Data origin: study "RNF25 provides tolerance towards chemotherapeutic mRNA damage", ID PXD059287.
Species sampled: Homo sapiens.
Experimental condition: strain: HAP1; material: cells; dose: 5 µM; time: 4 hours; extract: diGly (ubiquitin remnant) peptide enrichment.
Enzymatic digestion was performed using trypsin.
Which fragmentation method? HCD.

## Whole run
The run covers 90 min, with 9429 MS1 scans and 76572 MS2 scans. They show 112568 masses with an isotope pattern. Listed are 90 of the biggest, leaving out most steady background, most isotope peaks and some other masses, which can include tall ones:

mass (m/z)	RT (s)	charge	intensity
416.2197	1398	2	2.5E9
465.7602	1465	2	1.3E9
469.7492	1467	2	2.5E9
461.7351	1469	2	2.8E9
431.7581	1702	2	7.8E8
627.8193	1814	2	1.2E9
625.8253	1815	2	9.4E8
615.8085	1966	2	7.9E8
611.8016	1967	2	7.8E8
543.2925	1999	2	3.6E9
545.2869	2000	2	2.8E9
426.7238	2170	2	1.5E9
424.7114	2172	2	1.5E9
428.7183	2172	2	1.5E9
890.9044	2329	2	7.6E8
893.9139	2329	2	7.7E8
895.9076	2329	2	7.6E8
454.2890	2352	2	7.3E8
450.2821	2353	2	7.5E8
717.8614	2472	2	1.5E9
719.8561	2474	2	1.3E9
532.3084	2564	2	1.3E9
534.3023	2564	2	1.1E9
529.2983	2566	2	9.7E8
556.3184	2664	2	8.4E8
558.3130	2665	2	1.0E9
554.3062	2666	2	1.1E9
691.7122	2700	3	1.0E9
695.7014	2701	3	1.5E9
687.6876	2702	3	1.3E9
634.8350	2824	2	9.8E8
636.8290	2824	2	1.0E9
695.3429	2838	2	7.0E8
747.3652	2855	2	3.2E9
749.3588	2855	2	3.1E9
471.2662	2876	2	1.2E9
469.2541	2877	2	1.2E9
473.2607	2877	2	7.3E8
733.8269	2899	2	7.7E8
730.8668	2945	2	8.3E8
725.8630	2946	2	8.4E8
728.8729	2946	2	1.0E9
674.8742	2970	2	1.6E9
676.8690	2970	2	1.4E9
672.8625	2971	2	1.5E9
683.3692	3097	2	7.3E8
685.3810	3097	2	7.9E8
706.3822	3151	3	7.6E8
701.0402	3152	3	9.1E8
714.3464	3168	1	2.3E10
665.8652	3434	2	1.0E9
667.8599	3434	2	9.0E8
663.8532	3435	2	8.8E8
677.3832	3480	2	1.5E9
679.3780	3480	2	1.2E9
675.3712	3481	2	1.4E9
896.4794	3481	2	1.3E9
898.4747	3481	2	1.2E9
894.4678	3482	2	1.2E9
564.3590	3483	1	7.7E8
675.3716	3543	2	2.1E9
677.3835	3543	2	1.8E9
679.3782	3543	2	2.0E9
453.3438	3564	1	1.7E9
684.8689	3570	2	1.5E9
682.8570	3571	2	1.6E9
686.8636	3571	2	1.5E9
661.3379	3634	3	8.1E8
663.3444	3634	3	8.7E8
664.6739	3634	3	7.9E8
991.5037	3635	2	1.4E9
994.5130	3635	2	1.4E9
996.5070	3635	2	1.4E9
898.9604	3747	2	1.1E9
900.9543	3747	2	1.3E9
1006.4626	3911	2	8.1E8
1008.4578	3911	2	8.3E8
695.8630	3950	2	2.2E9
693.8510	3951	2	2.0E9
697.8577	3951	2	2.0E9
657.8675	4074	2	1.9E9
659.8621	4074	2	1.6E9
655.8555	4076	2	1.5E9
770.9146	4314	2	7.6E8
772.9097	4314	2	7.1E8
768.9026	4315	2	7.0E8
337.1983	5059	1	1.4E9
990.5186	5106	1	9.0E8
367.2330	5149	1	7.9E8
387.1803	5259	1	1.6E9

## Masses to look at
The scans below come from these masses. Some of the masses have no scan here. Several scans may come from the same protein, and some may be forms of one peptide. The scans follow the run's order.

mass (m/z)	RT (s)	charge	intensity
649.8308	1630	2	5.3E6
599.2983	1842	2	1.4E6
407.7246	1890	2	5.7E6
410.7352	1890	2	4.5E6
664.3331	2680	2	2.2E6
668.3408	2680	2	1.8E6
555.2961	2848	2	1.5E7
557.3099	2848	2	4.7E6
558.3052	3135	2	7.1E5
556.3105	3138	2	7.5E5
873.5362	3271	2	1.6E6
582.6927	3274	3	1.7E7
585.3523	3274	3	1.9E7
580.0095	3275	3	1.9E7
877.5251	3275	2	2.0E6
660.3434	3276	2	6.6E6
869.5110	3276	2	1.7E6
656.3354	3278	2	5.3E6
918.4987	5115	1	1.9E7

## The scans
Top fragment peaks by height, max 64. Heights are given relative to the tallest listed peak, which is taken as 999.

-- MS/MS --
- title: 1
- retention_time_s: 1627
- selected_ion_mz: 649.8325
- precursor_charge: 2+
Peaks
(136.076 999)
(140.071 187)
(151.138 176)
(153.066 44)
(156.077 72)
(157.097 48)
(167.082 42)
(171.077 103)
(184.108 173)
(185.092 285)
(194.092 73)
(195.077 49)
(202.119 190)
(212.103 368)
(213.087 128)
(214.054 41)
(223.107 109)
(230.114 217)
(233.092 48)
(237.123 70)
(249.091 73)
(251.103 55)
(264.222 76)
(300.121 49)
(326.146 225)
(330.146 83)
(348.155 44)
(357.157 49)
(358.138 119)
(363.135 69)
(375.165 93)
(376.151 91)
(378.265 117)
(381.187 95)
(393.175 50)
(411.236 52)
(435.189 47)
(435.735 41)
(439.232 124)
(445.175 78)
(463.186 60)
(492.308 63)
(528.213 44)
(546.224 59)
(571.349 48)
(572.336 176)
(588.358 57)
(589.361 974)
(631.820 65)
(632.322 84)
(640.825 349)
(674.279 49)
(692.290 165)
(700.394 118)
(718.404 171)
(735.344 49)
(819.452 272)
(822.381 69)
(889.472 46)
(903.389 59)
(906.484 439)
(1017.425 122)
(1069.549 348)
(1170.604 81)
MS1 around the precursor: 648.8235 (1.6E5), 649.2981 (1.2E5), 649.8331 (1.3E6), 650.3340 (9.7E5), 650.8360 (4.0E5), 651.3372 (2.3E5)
Identified fragments: 151.138 [y1], 264.222 [y2], 378.265 [y3], 492.308 [y4], 589.361 [y5], 718.404 [y6], 819.452 [y7], 906.484 [y8], 1069.549 [y9], 1170.604 [y10], 230.114 [b2], 393.175 [b3], 572.336 [y5-NH3], 700.394 [y6-H2O], 212.103 [b2-H2O], 213.087 [b2-NH3], 375.165 [b3-H2O], 376.151 [b3-NH3], 463.186 [b4-NH3], 692.290 [b6-H2O], 903.389 [b8-H2O], 1017.425 [b9-H2O], 202.119 [a2], 640.825 [precursor-H2O 2+], 223.107 [int. YS-CO], 233.092 [int. YS-H2O], 251.103 [int. YS], 326.146 [int. PNN], 439.232 [int. PNNL], 136.076 [Imm-Y]
Top candidate: QTYSTEPNNLK[Label:2H(4)] [0.99]

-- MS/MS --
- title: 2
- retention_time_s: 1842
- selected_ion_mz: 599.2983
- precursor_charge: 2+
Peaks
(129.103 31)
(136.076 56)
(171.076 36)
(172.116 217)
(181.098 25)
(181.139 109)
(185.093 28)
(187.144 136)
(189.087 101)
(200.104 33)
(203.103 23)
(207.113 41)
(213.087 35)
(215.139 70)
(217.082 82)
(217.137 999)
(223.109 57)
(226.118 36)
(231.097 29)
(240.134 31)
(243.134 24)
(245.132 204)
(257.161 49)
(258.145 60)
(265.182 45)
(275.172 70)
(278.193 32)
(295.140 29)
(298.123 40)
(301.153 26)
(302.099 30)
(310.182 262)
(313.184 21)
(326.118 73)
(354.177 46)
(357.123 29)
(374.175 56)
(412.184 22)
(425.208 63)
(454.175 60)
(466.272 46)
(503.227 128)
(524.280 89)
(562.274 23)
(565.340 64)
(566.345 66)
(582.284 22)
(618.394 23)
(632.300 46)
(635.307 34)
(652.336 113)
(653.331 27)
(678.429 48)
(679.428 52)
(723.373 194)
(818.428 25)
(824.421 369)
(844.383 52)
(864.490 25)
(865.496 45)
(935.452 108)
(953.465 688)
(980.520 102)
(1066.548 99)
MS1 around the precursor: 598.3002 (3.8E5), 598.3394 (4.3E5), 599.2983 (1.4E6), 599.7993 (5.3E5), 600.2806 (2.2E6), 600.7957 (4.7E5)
Identified fragments: 181.139 [y1], 310.182 [y2], 425.208 [y3], 524.280 [y4], 652.336 [y5], 723.373 [y6], 824.421 [y7], 953.465 [y8], 1066.548 [y9], 245.132 [b2], 374.175 [b3], 635.307 [y5-NH3], 935.452 [y8-H2O], 217.137 [a2], 200.104 [int. AQ], 203.103 [int. ET-CO], 213.087 [int. ET-H2O], 215.139 [int. IE-CO], 231.097 [int. ET], 243.134 [int. IE], 301.153 [int. TAQ]
Top candidate: MIETAQVDER[Label:13C(6)] [0.99]

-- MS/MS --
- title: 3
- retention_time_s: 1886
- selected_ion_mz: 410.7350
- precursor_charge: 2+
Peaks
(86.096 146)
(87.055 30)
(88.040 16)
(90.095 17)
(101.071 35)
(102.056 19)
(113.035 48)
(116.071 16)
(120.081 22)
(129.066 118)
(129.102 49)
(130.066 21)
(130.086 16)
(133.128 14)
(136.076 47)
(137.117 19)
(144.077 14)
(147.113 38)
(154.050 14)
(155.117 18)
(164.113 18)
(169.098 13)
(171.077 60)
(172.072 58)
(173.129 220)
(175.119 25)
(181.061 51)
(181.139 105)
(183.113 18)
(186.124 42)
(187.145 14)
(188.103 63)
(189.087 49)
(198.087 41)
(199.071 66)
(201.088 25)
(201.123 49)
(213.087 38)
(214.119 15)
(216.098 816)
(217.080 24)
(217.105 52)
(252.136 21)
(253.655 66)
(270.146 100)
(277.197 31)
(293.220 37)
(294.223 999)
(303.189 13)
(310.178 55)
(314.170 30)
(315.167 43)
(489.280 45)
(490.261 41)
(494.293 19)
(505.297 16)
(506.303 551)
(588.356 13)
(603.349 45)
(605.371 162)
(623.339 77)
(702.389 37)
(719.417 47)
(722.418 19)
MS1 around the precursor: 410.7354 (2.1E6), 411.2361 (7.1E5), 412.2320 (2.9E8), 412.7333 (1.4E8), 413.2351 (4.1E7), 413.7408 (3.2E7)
Identified fragments: 181.139 [y1], 294.223 [y2], 506.303 [y4], 253.655 [y4 2+], 605.371 [y5], 303.189 [y5 2+], 719.417 [y6], 216.098 [b2], 315.167 [b3], 164.113 [y1-NH3], 277.197 [y2-NH3], 489.280 [y4-NH3], 702.389 [y6-NH3], 198.087 [b2-H2O], 199.071 [b2-NH3], 188.103 [a2], 186.124 [int. NV-CO], 213.087 [int. PD], 214.119 [int. NV], 86.096 [Imm-L/I], 87.055 [Imm-N], 88.040 [Imm-D]
Top candidate: TNVPDIR[Label:13C(6)] [0.98]

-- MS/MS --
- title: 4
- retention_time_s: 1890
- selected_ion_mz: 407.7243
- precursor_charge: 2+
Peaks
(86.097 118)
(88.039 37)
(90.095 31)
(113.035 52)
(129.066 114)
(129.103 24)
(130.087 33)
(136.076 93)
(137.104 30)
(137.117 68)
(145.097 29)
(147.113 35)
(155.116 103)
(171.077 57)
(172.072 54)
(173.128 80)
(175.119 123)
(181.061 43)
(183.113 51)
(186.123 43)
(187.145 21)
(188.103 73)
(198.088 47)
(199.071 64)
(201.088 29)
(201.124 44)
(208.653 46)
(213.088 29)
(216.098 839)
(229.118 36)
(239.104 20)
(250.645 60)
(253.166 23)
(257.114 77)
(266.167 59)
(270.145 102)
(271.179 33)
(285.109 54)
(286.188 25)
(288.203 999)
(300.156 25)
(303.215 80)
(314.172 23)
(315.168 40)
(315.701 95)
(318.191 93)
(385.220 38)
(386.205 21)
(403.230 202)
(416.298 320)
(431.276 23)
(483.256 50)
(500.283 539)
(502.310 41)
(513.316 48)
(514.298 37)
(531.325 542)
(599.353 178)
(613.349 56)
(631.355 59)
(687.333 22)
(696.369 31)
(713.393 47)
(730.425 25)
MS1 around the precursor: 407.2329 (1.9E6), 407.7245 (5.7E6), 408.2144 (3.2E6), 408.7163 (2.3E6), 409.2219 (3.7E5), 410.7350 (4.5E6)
Relative to scan 3, the neutral mass is about 6.02 Da lighter. Shared peaks include that scan's b2 and b3. Shifted by that mass, divided by the ion's charge: scan 3's y1 to 175.119, y2 to 288.203, y4 to 500.283, y4 2+ to 250.645, y5 to 599.353.
Identified fragments: 175.119 [y1], 288.203 [y2], 403.230 [y3], 500.283 [y4], 250.645 [y4 2+], 599.353 [y5], 713.393 [y6], 216.098 [b2], 315.168 [b3], 271.179 [y2-NH3], 385.220 [y3-H2O], 386.205 [y3-NH3], 483.256 [y4-NH3], 696.369 [y6-NH3], 198.088 [b2-H2O], 199.071 [b2-NH3], 188.103 [a2], 201.124 [int. DI-CO], 213.088 [int. PD], 229.118 [int. DI], 86.097 [Imm-L/I], 88.039 [Imm-D]
Top candidate: TNVPDIR [0.99]

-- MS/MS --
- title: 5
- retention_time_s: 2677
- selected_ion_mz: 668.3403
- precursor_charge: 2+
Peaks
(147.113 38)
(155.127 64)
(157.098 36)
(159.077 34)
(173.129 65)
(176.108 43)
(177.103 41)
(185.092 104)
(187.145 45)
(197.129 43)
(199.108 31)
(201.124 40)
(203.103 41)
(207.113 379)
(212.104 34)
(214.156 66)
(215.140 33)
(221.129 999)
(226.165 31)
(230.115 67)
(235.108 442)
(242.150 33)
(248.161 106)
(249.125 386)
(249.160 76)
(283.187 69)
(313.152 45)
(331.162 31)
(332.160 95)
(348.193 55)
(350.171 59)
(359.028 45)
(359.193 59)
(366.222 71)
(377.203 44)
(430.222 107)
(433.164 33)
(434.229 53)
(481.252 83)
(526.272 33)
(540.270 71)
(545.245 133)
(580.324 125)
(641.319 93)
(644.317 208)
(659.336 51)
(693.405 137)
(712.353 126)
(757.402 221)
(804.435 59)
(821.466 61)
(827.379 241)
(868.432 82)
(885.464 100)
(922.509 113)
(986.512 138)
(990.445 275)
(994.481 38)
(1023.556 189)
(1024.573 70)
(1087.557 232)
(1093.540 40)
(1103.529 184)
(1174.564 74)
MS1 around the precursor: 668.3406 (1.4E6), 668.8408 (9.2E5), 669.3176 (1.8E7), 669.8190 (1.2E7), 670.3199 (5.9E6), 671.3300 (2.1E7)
Identified fragments: 155.127 [y1], 226.165 [y2], 283.187 [y3], 430.222 [y4], 545.245 [y5], 644.317 [y6], 757.402 [y7], 885.464 [y8], 986.512 [y9], 1087.557 [y10], 249.125 [b2], 350.171 [b3], 366.222 [y4-CH4SO], 481.252 [y5-CH4SO], 580.324 [y6-CH4SO], 693.405 [y7-CH4SO], 821.466 [y8-CH4SO], 868.432 [y8-NH3], 434.229 [y8-H2O 2+], 922.509 [y9-CH4SO], 1023.556 [y10-CH4SO], 332.160 [b3-H2O], 221.129 [a2], 659.336 [precursor-H2O 2+], 185.092 [int. TT-H2O], 203.103 [int. TT], 212.104 [int. TQ-H2O], 214.156 [int. QL-CO], 230.115 [int. TQ], 242.150 [int. QL], 313.152 [int. TTQ-H2O], 331.162 [int. TTQ]
Top candidate: TFTTQLVDM[Oxidation]GAK[Label:13C(6)15N(2)] [0.99]

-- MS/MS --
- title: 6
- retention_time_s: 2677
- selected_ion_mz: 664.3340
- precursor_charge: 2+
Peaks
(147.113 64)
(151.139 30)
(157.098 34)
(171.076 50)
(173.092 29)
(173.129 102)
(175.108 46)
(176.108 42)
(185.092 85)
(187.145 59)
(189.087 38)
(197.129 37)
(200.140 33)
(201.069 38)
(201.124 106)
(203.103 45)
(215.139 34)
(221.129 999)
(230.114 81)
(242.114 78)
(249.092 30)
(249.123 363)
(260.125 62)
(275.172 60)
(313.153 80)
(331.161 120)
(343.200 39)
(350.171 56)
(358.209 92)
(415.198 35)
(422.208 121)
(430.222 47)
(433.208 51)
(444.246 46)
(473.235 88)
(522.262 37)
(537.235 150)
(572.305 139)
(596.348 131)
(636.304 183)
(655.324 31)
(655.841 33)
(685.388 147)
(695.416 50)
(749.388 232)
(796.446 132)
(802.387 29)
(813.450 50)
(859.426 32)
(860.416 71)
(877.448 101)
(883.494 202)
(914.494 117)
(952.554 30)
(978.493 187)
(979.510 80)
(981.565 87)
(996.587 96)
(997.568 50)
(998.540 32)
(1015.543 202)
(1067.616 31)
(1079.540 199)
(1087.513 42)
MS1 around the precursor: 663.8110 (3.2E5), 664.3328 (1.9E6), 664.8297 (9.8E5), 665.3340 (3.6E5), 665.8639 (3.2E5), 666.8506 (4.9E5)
Compared with scan 5, the neutral mass is about 8.01 Da lighter. Shared peaks include scan 5's b2 and b3. Moved by the same mass: that scan's y1 to 147.113, y3 to 275.172, y4 to 422.208, y5 to 537.235, y6 to 636.304.
Identified fragments: 147.113 [y1], 275.172 [y3], 422.208 [y4], 537.235 [y5], 636.304 [y6], 749.388 [y7], 877.448 [y8], 978.493 [y9], 1079.540 [y10], 249.123 [b2], 350.171 [b3], 200.140 [y2-H2O], 201.124 [y2-NH3], 358.209 [y4-CH4SO], 473.235 [y5-CH4SO], 572.305 [y6-CH4SO], 685.388 [y7-CH4SO], 813.450 [y8-CH4SO], 860.416 [y8-NH3], 430.222 [y8-H2O 2+], 914.494 [y9-CH4SO], 1015.543 [y10-CH4SO], 433.208 [b4-H2O], 221.129 [a2], 655.324 [precursor-H2O 2+], 175.108 [int. TT-CO], 185.092 [int. TT-H2O], 203.103 [int. TT], 230.114 [int. TQ], 313.153 [int. TTQ-H2O], 331.161 [int. TTQ], 343.200 [int. TQL], 444.246 [int. TTQL]
Top candidate: TFTTQLVDM[Oxidation]GAK [0.99]

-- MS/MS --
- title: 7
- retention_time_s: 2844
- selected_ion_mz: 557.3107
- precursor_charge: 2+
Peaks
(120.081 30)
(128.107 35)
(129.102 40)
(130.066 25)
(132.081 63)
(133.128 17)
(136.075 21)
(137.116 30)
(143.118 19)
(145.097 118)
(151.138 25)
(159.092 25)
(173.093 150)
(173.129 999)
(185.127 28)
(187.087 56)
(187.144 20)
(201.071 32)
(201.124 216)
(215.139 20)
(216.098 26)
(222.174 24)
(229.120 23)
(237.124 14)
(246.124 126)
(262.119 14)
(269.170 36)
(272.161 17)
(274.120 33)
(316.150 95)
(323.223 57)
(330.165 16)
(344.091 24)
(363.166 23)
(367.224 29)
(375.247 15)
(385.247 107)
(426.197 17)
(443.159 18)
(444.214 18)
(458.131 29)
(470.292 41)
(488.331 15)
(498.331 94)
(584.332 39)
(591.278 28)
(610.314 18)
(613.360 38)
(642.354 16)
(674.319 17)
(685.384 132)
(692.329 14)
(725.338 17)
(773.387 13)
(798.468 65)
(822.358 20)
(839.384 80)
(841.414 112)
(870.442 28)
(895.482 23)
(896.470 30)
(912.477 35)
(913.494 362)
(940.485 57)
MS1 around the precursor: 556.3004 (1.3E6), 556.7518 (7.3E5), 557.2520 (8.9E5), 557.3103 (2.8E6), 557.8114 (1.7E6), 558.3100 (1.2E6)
Identified fragments: 151.138 [y1], 222.174 [y2], 323.223 [y3], 470.292 [y4], 584.332 [y5], 685.384 [y6], 798.468 [y7], 913.494 [y8], 201.124 [b2], 316.150 [b3], 133.128 [y1-H2O], 895.482 [y8-H2O], 896.470 [y8-NH3], 773.387 [b7-H2O], 173.129 [a2], 145.097 [int. TA-CO], 173.093 [int. TA], 187.144 [int. IT-CO], 215.139 [int. IT], 216.098 [int. TN], 229.120 [int. DI], 262.119 [int. NF], 330.165 [int. DIT], 363.166 [int. TNF], 120.081 [Imm-F]
Top candidate: TVDITNFTAK[Label:2H(4)] [0.99]

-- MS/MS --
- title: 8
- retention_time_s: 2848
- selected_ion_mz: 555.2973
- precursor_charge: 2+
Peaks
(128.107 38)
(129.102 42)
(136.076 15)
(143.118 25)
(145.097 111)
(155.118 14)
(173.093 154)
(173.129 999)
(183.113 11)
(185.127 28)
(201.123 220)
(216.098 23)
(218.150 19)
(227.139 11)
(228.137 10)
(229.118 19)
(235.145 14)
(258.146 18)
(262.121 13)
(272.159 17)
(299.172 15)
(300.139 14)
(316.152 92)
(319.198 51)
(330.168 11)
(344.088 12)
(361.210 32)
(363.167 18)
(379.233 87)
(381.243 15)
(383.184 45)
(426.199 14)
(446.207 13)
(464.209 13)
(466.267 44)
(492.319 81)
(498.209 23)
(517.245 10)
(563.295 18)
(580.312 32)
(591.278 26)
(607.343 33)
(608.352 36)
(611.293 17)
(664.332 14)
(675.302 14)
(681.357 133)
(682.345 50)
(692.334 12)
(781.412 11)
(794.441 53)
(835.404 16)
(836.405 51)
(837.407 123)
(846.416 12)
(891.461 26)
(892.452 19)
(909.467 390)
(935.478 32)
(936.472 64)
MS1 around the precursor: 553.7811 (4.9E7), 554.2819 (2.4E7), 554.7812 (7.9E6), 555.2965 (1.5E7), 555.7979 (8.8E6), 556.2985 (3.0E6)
Against scan 7, the neutral mass is about 4.03 Da lighter. The peaks in common include that scan's b2 and b3. Moved by the same mass: that scan's y2 to 218.150, y3 to 319.198, y4 to 466.267, y5 to 580.312, y6 to 681.357.
Identified fragments: 218.150 [y2], 319.198 [y3], 466.267 [y4], 580.312 [y5], 681.357 [y6], 794.441 [y7], 909.467 [y8], 201.123 [b2], 316.152 [b3], 129.102 [y1-H2O], 664.332 [y6-NH3], 891.461 [y8-H2O], 183.113 [b2-H2O], 173.129 [a2], 145.097 [int. TA-CO], 173.093 [int. TA], 216.098 [int. TN], 229.118 [int. DI], 262.121 [int. NF], 330.168 [int. DIT], 363.167 [int. TNF]
Top candidate: TVDITNFTAK [0.99]

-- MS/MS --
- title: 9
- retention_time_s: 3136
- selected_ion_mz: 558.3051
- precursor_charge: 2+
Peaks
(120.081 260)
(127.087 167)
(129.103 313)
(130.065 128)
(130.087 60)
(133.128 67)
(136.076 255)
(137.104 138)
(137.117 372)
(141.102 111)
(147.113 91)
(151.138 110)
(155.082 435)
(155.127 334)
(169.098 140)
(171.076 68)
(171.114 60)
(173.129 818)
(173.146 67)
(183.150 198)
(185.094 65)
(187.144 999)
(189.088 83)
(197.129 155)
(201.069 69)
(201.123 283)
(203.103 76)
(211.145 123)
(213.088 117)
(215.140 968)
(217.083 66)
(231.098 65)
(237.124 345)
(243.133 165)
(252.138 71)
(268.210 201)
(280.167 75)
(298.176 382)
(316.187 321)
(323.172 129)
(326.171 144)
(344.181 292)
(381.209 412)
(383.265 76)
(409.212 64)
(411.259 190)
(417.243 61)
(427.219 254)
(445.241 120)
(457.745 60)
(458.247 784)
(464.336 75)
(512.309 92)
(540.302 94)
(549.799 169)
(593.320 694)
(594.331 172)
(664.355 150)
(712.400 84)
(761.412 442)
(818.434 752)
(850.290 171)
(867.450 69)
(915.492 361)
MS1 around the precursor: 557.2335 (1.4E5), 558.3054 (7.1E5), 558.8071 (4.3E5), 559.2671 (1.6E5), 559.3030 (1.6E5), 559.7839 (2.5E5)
Identified fragments: 155.127 [y1], 268.210 [y2], 593.320 [y4], 664.355 [y5], 761.412 [y6], 381.209 [y6 2+], 818.434 [y7], 915.492 [y8], 458.247 [y8 2+], 201.123 [b2], 298.176 [b3], 137.117 [y1-H2O], 280.167 [b3-H2O], 173.129 [a2], 549.799 [precursor-NH3 2+], 323.172 [int. PGPA]
Top candidate: SLPGPAPC[+125.0477]LK[+8.0142] [0.90]

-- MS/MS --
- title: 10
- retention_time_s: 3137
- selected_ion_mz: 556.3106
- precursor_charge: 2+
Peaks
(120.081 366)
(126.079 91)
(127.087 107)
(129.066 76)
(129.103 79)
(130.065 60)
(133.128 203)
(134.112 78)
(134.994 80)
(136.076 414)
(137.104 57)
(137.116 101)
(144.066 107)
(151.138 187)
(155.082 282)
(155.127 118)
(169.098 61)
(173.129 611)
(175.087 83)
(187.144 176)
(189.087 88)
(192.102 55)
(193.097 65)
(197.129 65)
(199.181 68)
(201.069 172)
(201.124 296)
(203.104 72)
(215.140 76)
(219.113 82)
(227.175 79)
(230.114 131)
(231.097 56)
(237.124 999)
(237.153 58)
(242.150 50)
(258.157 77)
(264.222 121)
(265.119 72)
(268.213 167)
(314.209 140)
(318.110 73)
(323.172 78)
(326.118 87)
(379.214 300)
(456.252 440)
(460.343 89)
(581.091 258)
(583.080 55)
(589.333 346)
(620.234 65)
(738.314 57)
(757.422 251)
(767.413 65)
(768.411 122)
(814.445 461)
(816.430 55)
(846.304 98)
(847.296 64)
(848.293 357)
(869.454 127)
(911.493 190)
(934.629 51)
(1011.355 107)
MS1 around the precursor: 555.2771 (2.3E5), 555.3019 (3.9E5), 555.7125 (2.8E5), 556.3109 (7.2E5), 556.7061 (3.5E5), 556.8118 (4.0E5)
Relative to scan 9, the neutral mass is about 3.99 Da lighter. The peaks in common include that scan's b2. Shifted by that mass, divided by the ion's charge: that scan's y1 to 151.138, y2 to 264.222, y4 to 589.333, y6 to 757.422, y6 2+ to 379.214.
Identified fragments: 151.138 [y1], 264.222 [y2], 589.333 [y4], 757.422 [y6], 379.214 [y6 2+], 814.445 [y7], 911.493 [y8], 456.252 [y8 2+], 201.124 [b2], 133.128 [y1-H2O], 134.112 [y1-NH3], 173.129 [a2], 323.172 [int. PGPA]
Top candidate: SLPGPAPC[+125.0477]LK[+4.0251] [0.90]

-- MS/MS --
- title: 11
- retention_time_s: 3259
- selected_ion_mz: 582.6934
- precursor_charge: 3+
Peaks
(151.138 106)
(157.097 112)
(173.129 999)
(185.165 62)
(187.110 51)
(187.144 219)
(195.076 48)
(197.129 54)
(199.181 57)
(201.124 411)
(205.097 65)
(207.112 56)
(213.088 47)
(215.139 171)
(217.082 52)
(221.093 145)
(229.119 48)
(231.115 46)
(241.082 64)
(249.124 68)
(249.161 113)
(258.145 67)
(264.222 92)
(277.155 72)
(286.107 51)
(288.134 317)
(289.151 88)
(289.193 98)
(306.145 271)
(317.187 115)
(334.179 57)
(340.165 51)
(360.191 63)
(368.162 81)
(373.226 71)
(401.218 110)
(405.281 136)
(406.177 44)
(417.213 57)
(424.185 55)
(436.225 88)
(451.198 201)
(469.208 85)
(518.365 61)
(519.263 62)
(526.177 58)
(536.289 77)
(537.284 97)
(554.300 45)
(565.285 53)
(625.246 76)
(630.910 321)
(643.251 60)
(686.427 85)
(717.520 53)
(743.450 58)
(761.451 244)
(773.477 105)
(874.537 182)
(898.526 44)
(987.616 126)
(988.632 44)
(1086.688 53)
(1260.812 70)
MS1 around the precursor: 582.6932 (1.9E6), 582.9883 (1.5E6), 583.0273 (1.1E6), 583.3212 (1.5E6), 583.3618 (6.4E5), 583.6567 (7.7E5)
Identified fragments: 151.138 [y1], 264.222 [y2], 717.520 [y7], 1260.812 [y13], 630.910 [y13 2+], 773.477 [y16 2+], 201.124 [b2], 258.145 [b3], 686.427 [y14-H2O 2+], 173.129 [a2]
Top candidate: TVGVEPAADGK[Label:2H(4)]GVVVVIK[Label:2H(4)] [0.60]

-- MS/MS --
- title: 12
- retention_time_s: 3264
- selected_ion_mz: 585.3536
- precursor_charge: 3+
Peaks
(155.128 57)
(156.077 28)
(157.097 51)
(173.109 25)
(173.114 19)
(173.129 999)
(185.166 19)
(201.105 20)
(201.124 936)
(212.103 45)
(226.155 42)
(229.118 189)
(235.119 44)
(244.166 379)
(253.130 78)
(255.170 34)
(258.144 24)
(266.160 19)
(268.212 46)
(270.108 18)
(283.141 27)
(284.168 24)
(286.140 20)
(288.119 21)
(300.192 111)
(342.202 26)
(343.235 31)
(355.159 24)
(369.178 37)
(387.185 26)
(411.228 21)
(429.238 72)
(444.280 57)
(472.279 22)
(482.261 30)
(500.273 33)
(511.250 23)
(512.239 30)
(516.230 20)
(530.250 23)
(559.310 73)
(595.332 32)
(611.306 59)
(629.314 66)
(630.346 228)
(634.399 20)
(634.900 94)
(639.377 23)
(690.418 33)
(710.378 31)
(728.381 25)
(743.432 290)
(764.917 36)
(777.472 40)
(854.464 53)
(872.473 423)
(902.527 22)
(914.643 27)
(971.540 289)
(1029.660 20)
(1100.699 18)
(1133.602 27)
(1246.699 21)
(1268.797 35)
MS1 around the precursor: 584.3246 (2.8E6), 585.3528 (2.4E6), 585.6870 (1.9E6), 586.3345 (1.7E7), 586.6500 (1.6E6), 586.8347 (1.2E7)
Identified fragments: 155.128 [y1], 268.212 [y2], 914.643 [y9], 1029.660 [y10], 1100.699 [y11], 1268.797 [y13], 634.900 [y13 2+], 777.472 [y16 2+], 201.124 [b2], 258.144 [b3], 690.418 [y14-H2O 2+], 173.129 [a2], 157.097 [int. VG], 229.118 [int. VE], 286.140 [int. GVE], 369.178 [int. EPAA]
Top candidate: TVGVEPAADGK[Label:13C(6)15N(2)]GVVVVIK[Label:13C(6)15N(2)] [0.65]

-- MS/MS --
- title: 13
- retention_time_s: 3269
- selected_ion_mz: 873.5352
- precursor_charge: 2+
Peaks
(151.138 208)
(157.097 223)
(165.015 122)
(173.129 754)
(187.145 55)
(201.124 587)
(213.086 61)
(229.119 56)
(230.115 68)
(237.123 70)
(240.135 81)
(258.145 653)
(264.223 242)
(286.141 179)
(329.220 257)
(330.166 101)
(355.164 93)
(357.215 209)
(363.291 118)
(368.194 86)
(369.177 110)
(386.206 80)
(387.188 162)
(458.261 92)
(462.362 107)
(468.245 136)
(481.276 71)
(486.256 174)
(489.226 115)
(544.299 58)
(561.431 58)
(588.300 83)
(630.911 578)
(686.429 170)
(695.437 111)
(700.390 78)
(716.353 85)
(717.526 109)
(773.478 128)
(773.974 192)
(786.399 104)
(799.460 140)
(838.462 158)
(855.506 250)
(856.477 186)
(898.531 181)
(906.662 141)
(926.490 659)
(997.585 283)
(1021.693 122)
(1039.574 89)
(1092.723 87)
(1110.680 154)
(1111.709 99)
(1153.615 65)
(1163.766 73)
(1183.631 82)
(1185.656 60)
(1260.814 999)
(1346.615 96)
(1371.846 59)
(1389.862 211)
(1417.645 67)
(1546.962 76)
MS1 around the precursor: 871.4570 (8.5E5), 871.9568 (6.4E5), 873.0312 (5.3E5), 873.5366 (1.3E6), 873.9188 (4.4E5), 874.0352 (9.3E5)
Identified fragments: 151.138 [y1], 264.223 [y2], 363.291 [y3], 462.362 [y4], 561.431 [y5], 717.526 [y7], 906.662 [y9], 1021.693 [y10], 1092.723 [y11], 1163.766 [y12], 1260.814 [y13], 630.911 [y13 2+], 1389.862 [y14], 695.437 [y14 2+], 773.478 [y16 2+], 201.124 [b2], 258.145 [b3], 357.215 [b4], 486.256 [b5], 1185.656 [b13], 1371.846 [y14-H2O], 686.429 [y14-H2O 2+], 240.135 [b3-H2O], 468.245 [b5-H2O], 173.129 [a2], 329.220 [a4], 458.261 [a5], 157.097 [int. VG], 229.119 [int. VE], 286.141 [int. GVE], 355.164 [int. PAAD], 369.177 [int. EPAA], 773.974 [y16 2+ isotope]
Top candidate: TVGVEPAADGK[Label:2H(4)]GVVVVIK[Label:2H(4)] [0.99]

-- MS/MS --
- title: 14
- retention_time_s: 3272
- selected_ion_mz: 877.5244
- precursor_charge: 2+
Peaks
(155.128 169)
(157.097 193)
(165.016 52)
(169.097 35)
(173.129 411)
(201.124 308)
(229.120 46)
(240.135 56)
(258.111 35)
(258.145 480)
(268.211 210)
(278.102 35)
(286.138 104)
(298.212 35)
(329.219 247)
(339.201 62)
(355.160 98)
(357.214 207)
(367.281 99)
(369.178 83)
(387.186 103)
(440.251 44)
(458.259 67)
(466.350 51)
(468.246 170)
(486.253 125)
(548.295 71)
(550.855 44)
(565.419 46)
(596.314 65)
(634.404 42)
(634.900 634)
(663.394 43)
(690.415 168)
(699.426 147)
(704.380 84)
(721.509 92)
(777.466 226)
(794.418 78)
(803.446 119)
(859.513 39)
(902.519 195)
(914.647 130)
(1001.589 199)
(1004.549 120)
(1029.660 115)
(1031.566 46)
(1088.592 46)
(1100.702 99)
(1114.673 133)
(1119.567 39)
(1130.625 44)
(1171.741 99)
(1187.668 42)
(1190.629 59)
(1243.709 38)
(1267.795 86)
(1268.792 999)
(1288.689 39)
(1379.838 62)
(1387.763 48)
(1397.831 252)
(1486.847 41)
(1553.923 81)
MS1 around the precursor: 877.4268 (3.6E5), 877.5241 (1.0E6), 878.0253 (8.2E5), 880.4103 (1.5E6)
Compared with scan 13, this peptide measures about 7.98 Da heavier. Shared peaks include that scan's b2, b3, b4 and b5. Moved by the same mass: that scan's y9 to 914.647, y10 to 1029.660, y11 to 1100.702, y12 to 1171.741, y13 to 1268.792.
Identified fragments: 155.128 [y1], 268.211 [y2], 367.281 [y3], 466.350 [y4], 565.419 [y5], 721.509 [y7], 914.647 [y9], 1029.660 [y10], 1100.702 [y11], 550.855 [y11 2+], 1171.741 [y12], 1268.792 [y13], 634.900 [y13 2+], 1397.831 [y14], 699.426 [y14 2+], 1553.923 [y16], 777.466 [y16 2+], 201.124 [b2], 258.145 [b3], 357.214 [b4], 486.253 [b5], 1288.689 [b14], 1387.763 [b15], 1486.847 [b16], 1379.838 [y14-H2O], 690.415 [y14-H2O 2+], 240.135 [b3-H2O], 339.201 [b4-H2O], 468.246 [b5-H2O], 173.129 [a2], 329.219 [a4], 458.259 [a5], 157.097 [int. VG], 169.097 [int. PA], 229.120 [int. VE], 258.111 [int. AAD], 286.138 [int. GVE], 298.212 [int. VVV], 355.160 [int. PAAD], 369.178 [int. EPAA], 548.295 [int. PAADGK[Label:13C(6)15N(2)]]
Top candidate: TVGVEPAADGK[Label:13C(6)15N(2)]GVVVVIK[Label:13C(6)15N(2)] [0.99]

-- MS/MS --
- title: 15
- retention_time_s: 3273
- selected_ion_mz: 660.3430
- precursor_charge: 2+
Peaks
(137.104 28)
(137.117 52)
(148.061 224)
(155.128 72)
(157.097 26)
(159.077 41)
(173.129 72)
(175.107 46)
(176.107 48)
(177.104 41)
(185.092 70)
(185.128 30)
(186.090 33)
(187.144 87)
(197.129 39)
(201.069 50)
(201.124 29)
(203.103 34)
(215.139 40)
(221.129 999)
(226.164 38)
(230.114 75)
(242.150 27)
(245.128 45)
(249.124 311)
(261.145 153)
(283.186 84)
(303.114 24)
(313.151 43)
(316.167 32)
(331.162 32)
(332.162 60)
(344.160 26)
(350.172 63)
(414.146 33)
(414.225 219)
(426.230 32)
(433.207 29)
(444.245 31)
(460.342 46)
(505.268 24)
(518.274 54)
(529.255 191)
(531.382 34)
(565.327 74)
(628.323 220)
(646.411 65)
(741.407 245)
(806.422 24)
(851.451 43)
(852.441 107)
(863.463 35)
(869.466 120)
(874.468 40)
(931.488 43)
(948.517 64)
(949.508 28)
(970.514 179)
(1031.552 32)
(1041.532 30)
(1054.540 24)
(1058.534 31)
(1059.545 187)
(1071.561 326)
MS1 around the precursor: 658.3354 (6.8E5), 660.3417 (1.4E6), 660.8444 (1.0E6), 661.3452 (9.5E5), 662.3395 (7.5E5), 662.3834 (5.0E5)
Relative to scan 5, the neutral mass is about 15.99 Da lighter. Recurring here: scan 5's b2, b3, y1, y2 and y3. Moved by the same mass: that scan's y4 to 414.225, y5 to 529.255, y6 to 628.323, y7 to 741.407, y8 to 869.466.
Identified fragments: 155.128 [y1], 226.164 [y2], 283.186 [y3], 414.225 [y4], 529.255 [y5], 628.323 [y6], 741.407 [y7], 869.466 [y8], 970.514 [y9], 1071.561 [y10], 249.124 [b2], 350.172 [b3], 137.117 [y1-H2O], 851.451 [y8-H2O], 852.441 [y8-NH3], 426.230 [y8-H2O 2+], 1054.540 [y10-NH3], 332.162 [b3-H2O], 433.207 [b4-H2O], 221.129 [a2], 175.107 [int. TT-CO], 185.092 [int. TT-H2O], 203.103 [int. TT], 230.114 [int. TQ], 242.150 [int. QL], 313.151 [int. TTQ-H2O], 331.162 [int. TTQ], 444.245 [int. TTQL]
Top candidate: TFTTQLVDMGAK[Label:13C(6)15N(2)] [0.99]

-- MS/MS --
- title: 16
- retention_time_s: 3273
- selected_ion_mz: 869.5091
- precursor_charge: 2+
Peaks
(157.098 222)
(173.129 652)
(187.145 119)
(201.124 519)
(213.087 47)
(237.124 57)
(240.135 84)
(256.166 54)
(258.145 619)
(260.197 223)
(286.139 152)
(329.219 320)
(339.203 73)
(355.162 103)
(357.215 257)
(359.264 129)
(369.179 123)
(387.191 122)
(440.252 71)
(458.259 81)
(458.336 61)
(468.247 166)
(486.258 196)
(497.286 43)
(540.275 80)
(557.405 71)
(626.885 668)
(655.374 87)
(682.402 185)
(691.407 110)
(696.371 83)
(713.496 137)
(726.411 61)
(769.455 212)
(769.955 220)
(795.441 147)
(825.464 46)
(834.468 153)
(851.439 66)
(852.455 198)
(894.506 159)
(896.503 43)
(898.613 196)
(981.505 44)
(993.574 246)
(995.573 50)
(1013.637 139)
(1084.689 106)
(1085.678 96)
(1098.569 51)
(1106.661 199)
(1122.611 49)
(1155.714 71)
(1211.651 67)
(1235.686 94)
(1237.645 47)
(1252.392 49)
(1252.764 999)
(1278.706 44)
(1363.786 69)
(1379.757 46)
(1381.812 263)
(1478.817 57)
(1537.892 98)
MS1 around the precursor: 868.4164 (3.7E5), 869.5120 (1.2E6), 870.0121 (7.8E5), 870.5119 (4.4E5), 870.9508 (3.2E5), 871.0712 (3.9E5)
Relative to scan 13, this peptide measures about 8.05 Da lighter. Shared peaks include scan 13's b2, b3, b4 and b5. Shifted by that mass, divided by the ion's charge: scan 13's y9 to 898.613, y10 to 1013.637, y12 to 1155.714, y13 to 1252.764, y13 2+ to 626.885.
Identified fragments: 260.197 [y2], 359.264 [y3], 458.336 [y4], 557.405 [y5], 713.496 [y7], 898.613 [y9], 1013.637 [y10], 1155.714 [y12], 1252.764 [y13], 626.885 [y13 2+], 1381.812 [y14], 691.407 [y14 2+], 1537.892 [y16], 769.455 [y16 2+], 201.124 [b2], 258.145 [b3], 357.215 [b4], 486.258 [b5], 1379.757 [b15], 1478.817 [b16], 1363.786 [y14-H2O], 682.402 [y14-H2O 2+], 240.135 [b3-H2O], 339.203 [b4-H2O], 468.247 [b5-H2O], 173.129 [a2], 329.219 [a4], 458.259 [a5], 157.098 [int. VG], 256.166 [int. VGV], 286.139 [int. GVE], 355.162 [int. PAAD], 369.179 [int. EPAA], 540.275 [int. PAADGK], 769.955 [y16 2+ isotope]
Top candidate: TVGVEPAADGKGVVVVIK [0.99]

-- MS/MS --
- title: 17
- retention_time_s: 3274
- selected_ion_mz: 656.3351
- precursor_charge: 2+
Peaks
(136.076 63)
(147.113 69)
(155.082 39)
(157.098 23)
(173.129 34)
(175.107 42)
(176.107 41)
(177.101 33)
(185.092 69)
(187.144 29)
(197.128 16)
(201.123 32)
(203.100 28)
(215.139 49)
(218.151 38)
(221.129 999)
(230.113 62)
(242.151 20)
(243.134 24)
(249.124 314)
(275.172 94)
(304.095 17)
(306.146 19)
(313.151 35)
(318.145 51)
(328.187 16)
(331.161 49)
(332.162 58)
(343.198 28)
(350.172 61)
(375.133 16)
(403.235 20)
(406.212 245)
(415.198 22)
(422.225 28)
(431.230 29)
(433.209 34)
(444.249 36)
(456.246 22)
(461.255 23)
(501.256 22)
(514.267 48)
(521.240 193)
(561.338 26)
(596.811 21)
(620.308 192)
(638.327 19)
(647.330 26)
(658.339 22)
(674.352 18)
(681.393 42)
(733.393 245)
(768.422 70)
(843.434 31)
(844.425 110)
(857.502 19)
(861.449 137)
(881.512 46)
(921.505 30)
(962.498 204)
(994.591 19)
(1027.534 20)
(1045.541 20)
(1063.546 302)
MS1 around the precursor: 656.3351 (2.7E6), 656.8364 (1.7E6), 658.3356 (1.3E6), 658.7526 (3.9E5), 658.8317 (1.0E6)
Relative to scan 15, the neutral mass is about 8.02 Da lighter. Shared peaks include that scan's b2 and b3. Moved by the same mass: scan 15's y1 to 147.113, y2 to 218.151, y3 to 275.172, y4 to 406.212, y5 to 521.240.
Identified fragments: 147.113 [y1], 218.151 [y2], 275.172 [y3], 406.212 [y4], 521.240 [y5], 620.308 [y6], 733.393 [y7], 861.449 [y8], 431.230 [y8 2+], 962.498 [y9], 1063.546 [y10], 249.124 [b2], 350.172 [b3], 201.123 [y2-NH3], 843.434 [y8-H2O], 844.425 [y8-NH3], 422.225 [y8-H2O 2+], 1045.541 [y10-H2O], 596.811 [y11-H2O 2+], 332.162 [b3-H2O], 433.209 [b4-H2O], 674.352 [b6-H2O], 221.129 [a2], 647.330 [precursor-H2O 2+], 230.113 [int. TQ], 242.151 [int. QL], 304.095 [int. DMG], 313.151 [int. TTQ-H2O], 328.187 [int. LVD], 331.161 [int. TTQ], 343.198 [int. TQL], 375.133 [int. DMGA], 444.249 [int. TTQL], 456.246 [int. QLVD]
Top candidate: TFTTQLVDMGAK [0.99]

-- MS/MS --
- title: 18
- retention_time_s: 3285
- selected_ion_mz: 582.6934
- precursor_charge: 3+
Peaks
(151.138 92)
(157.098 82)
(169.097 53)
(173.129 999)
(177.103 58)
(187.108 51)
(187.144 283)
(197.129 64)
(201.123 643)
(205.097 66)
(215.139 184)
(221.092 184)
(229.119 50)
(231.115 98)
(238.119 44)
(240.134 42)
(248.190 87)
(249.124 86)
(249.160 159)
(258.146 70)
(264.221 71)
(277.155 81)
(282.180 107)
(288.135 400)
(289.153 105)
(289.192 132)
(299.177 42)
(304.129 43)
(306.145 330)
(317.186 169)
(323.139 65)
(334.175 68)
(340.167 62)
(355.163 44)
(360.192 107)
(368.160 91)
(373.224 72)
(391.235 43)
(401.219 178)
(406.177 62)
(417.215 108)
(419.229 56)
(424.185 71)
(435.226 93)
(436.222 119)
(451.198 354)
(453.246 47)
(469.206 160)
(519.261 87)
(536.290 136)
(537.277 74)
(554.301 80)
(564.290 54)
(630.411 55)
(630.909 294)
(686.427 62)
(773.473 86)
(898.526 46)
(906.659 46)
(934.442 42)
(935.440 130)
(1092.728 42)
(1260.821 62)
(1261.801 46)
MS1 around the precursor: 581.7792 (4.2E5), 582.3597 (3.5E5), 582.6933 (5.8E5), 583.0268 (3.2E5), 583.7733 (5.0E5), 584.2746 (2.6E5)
Same neutral mass as scan 13, in a different charge state and at about the same time. Recurring here: scan 13's b3, y1, y2, y9, y11, y13, y13 2+ and y16 2+.
Identified fragments: 151.138 [y1], 264.221 [y2], 906.659 [y9], 1092.728 [y11], 1260.821 [y13], 630.909 [y13 2+], 773.473 [y16 2+], 201.123 [b2], 258.146 [b3], 686.427 [y14-H2O 2+], 240.134 [b3-H2O], 173.129 [a2], 355.163 [int. PAAD]
Top candidate: TVGVEPAADGK[Label:2H(4)]GVVVVIK[Label:2H(4)] [0.65]

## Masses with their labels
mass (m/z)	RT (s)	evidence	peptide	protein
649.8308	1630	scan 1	QTYSTEPNNLK[Label:2H(4)]	RPL28
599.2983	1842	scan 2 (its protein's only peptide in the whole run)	MIETAQVDER[Label:13C(6)]	RAB21 (rests on one peptide)
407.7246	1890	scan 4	TNVPDIR	AMPD2
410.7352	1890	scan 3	TNVPDIR[Label:13C(6)]	AMPD2
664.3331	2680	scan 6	TFTTQLVDM[Oxidation]GAK	MCPH1
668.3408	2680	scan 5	TFTTQLVDM[Oxidation]GAK[Label:13C(6)15N(2)]	MCPH1
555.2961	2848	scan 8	TVDITNFTAK	MCPH1
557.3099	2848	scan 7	TVDITNFTAK[Label:2H(4)]	MCPH1
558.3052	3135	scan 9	SLPGPAPC[+125.0477]LK[+8.0142]	AMPD2
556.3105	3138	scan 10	SLPGPAPC[+125.0477]LK[+4.0251]	AMPD2
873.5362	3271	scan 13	TVGVEPAADGK[Label:2H(4)]GVVVVIK[Label:2H(4)]	RPL28
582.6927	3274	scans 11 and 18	TVGVEPAADGK[Label:2H(4)]GVVVVIK[Label:2H(4)] (uncertain)	RPL28, if the peptide is right
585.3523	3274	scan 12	TVGVEPAADGK[Label:13C(6)15N(2)]GVVVVIK[Label:13C(6)15N(2)] (uncertain)	RPL28, if the peptide is right
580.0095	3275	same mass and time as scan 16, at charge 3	TVGVEPAADGKGVVVVIK	RPL28
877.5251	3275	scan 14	TVGVEPAADGK[Label:13C(6)15N(2)]GVVVVIK[Label:13C(6)15N(2)]	RPL28
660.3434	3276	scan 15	TFTTQLVDMGAK[Label:13C(6)15N(2)]	MCPH1
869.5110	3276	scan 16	TVGVEPAADGKGVVVVIK	RPL28
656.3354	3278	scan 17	TFTTQLVDMGAK	MCPH1
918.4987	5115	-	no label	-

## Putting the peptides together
- Scans 1, 13, 14 and 16: 2 peptides of Large ribosomal subunit protein eL28 (RPL28, P46779). These scans cover residues 23-33 and 48-65 of its 137 residues. Scans 11, 12 and 18 may belong here too.
- Scans 3, 4, 9 and 10: 2 peptides of AMP deaminase 2 (AMPD2, Q01433). These scans cover residues 46-55 and 779-785 of its 825 residues.
- Scans 5, 6, 7, 8, 15 and 17: 2 peptides of Microcephalin (MCPH1, Q8NEM0). These scans cover residues 27-38 and 470-479 of its 835 residues.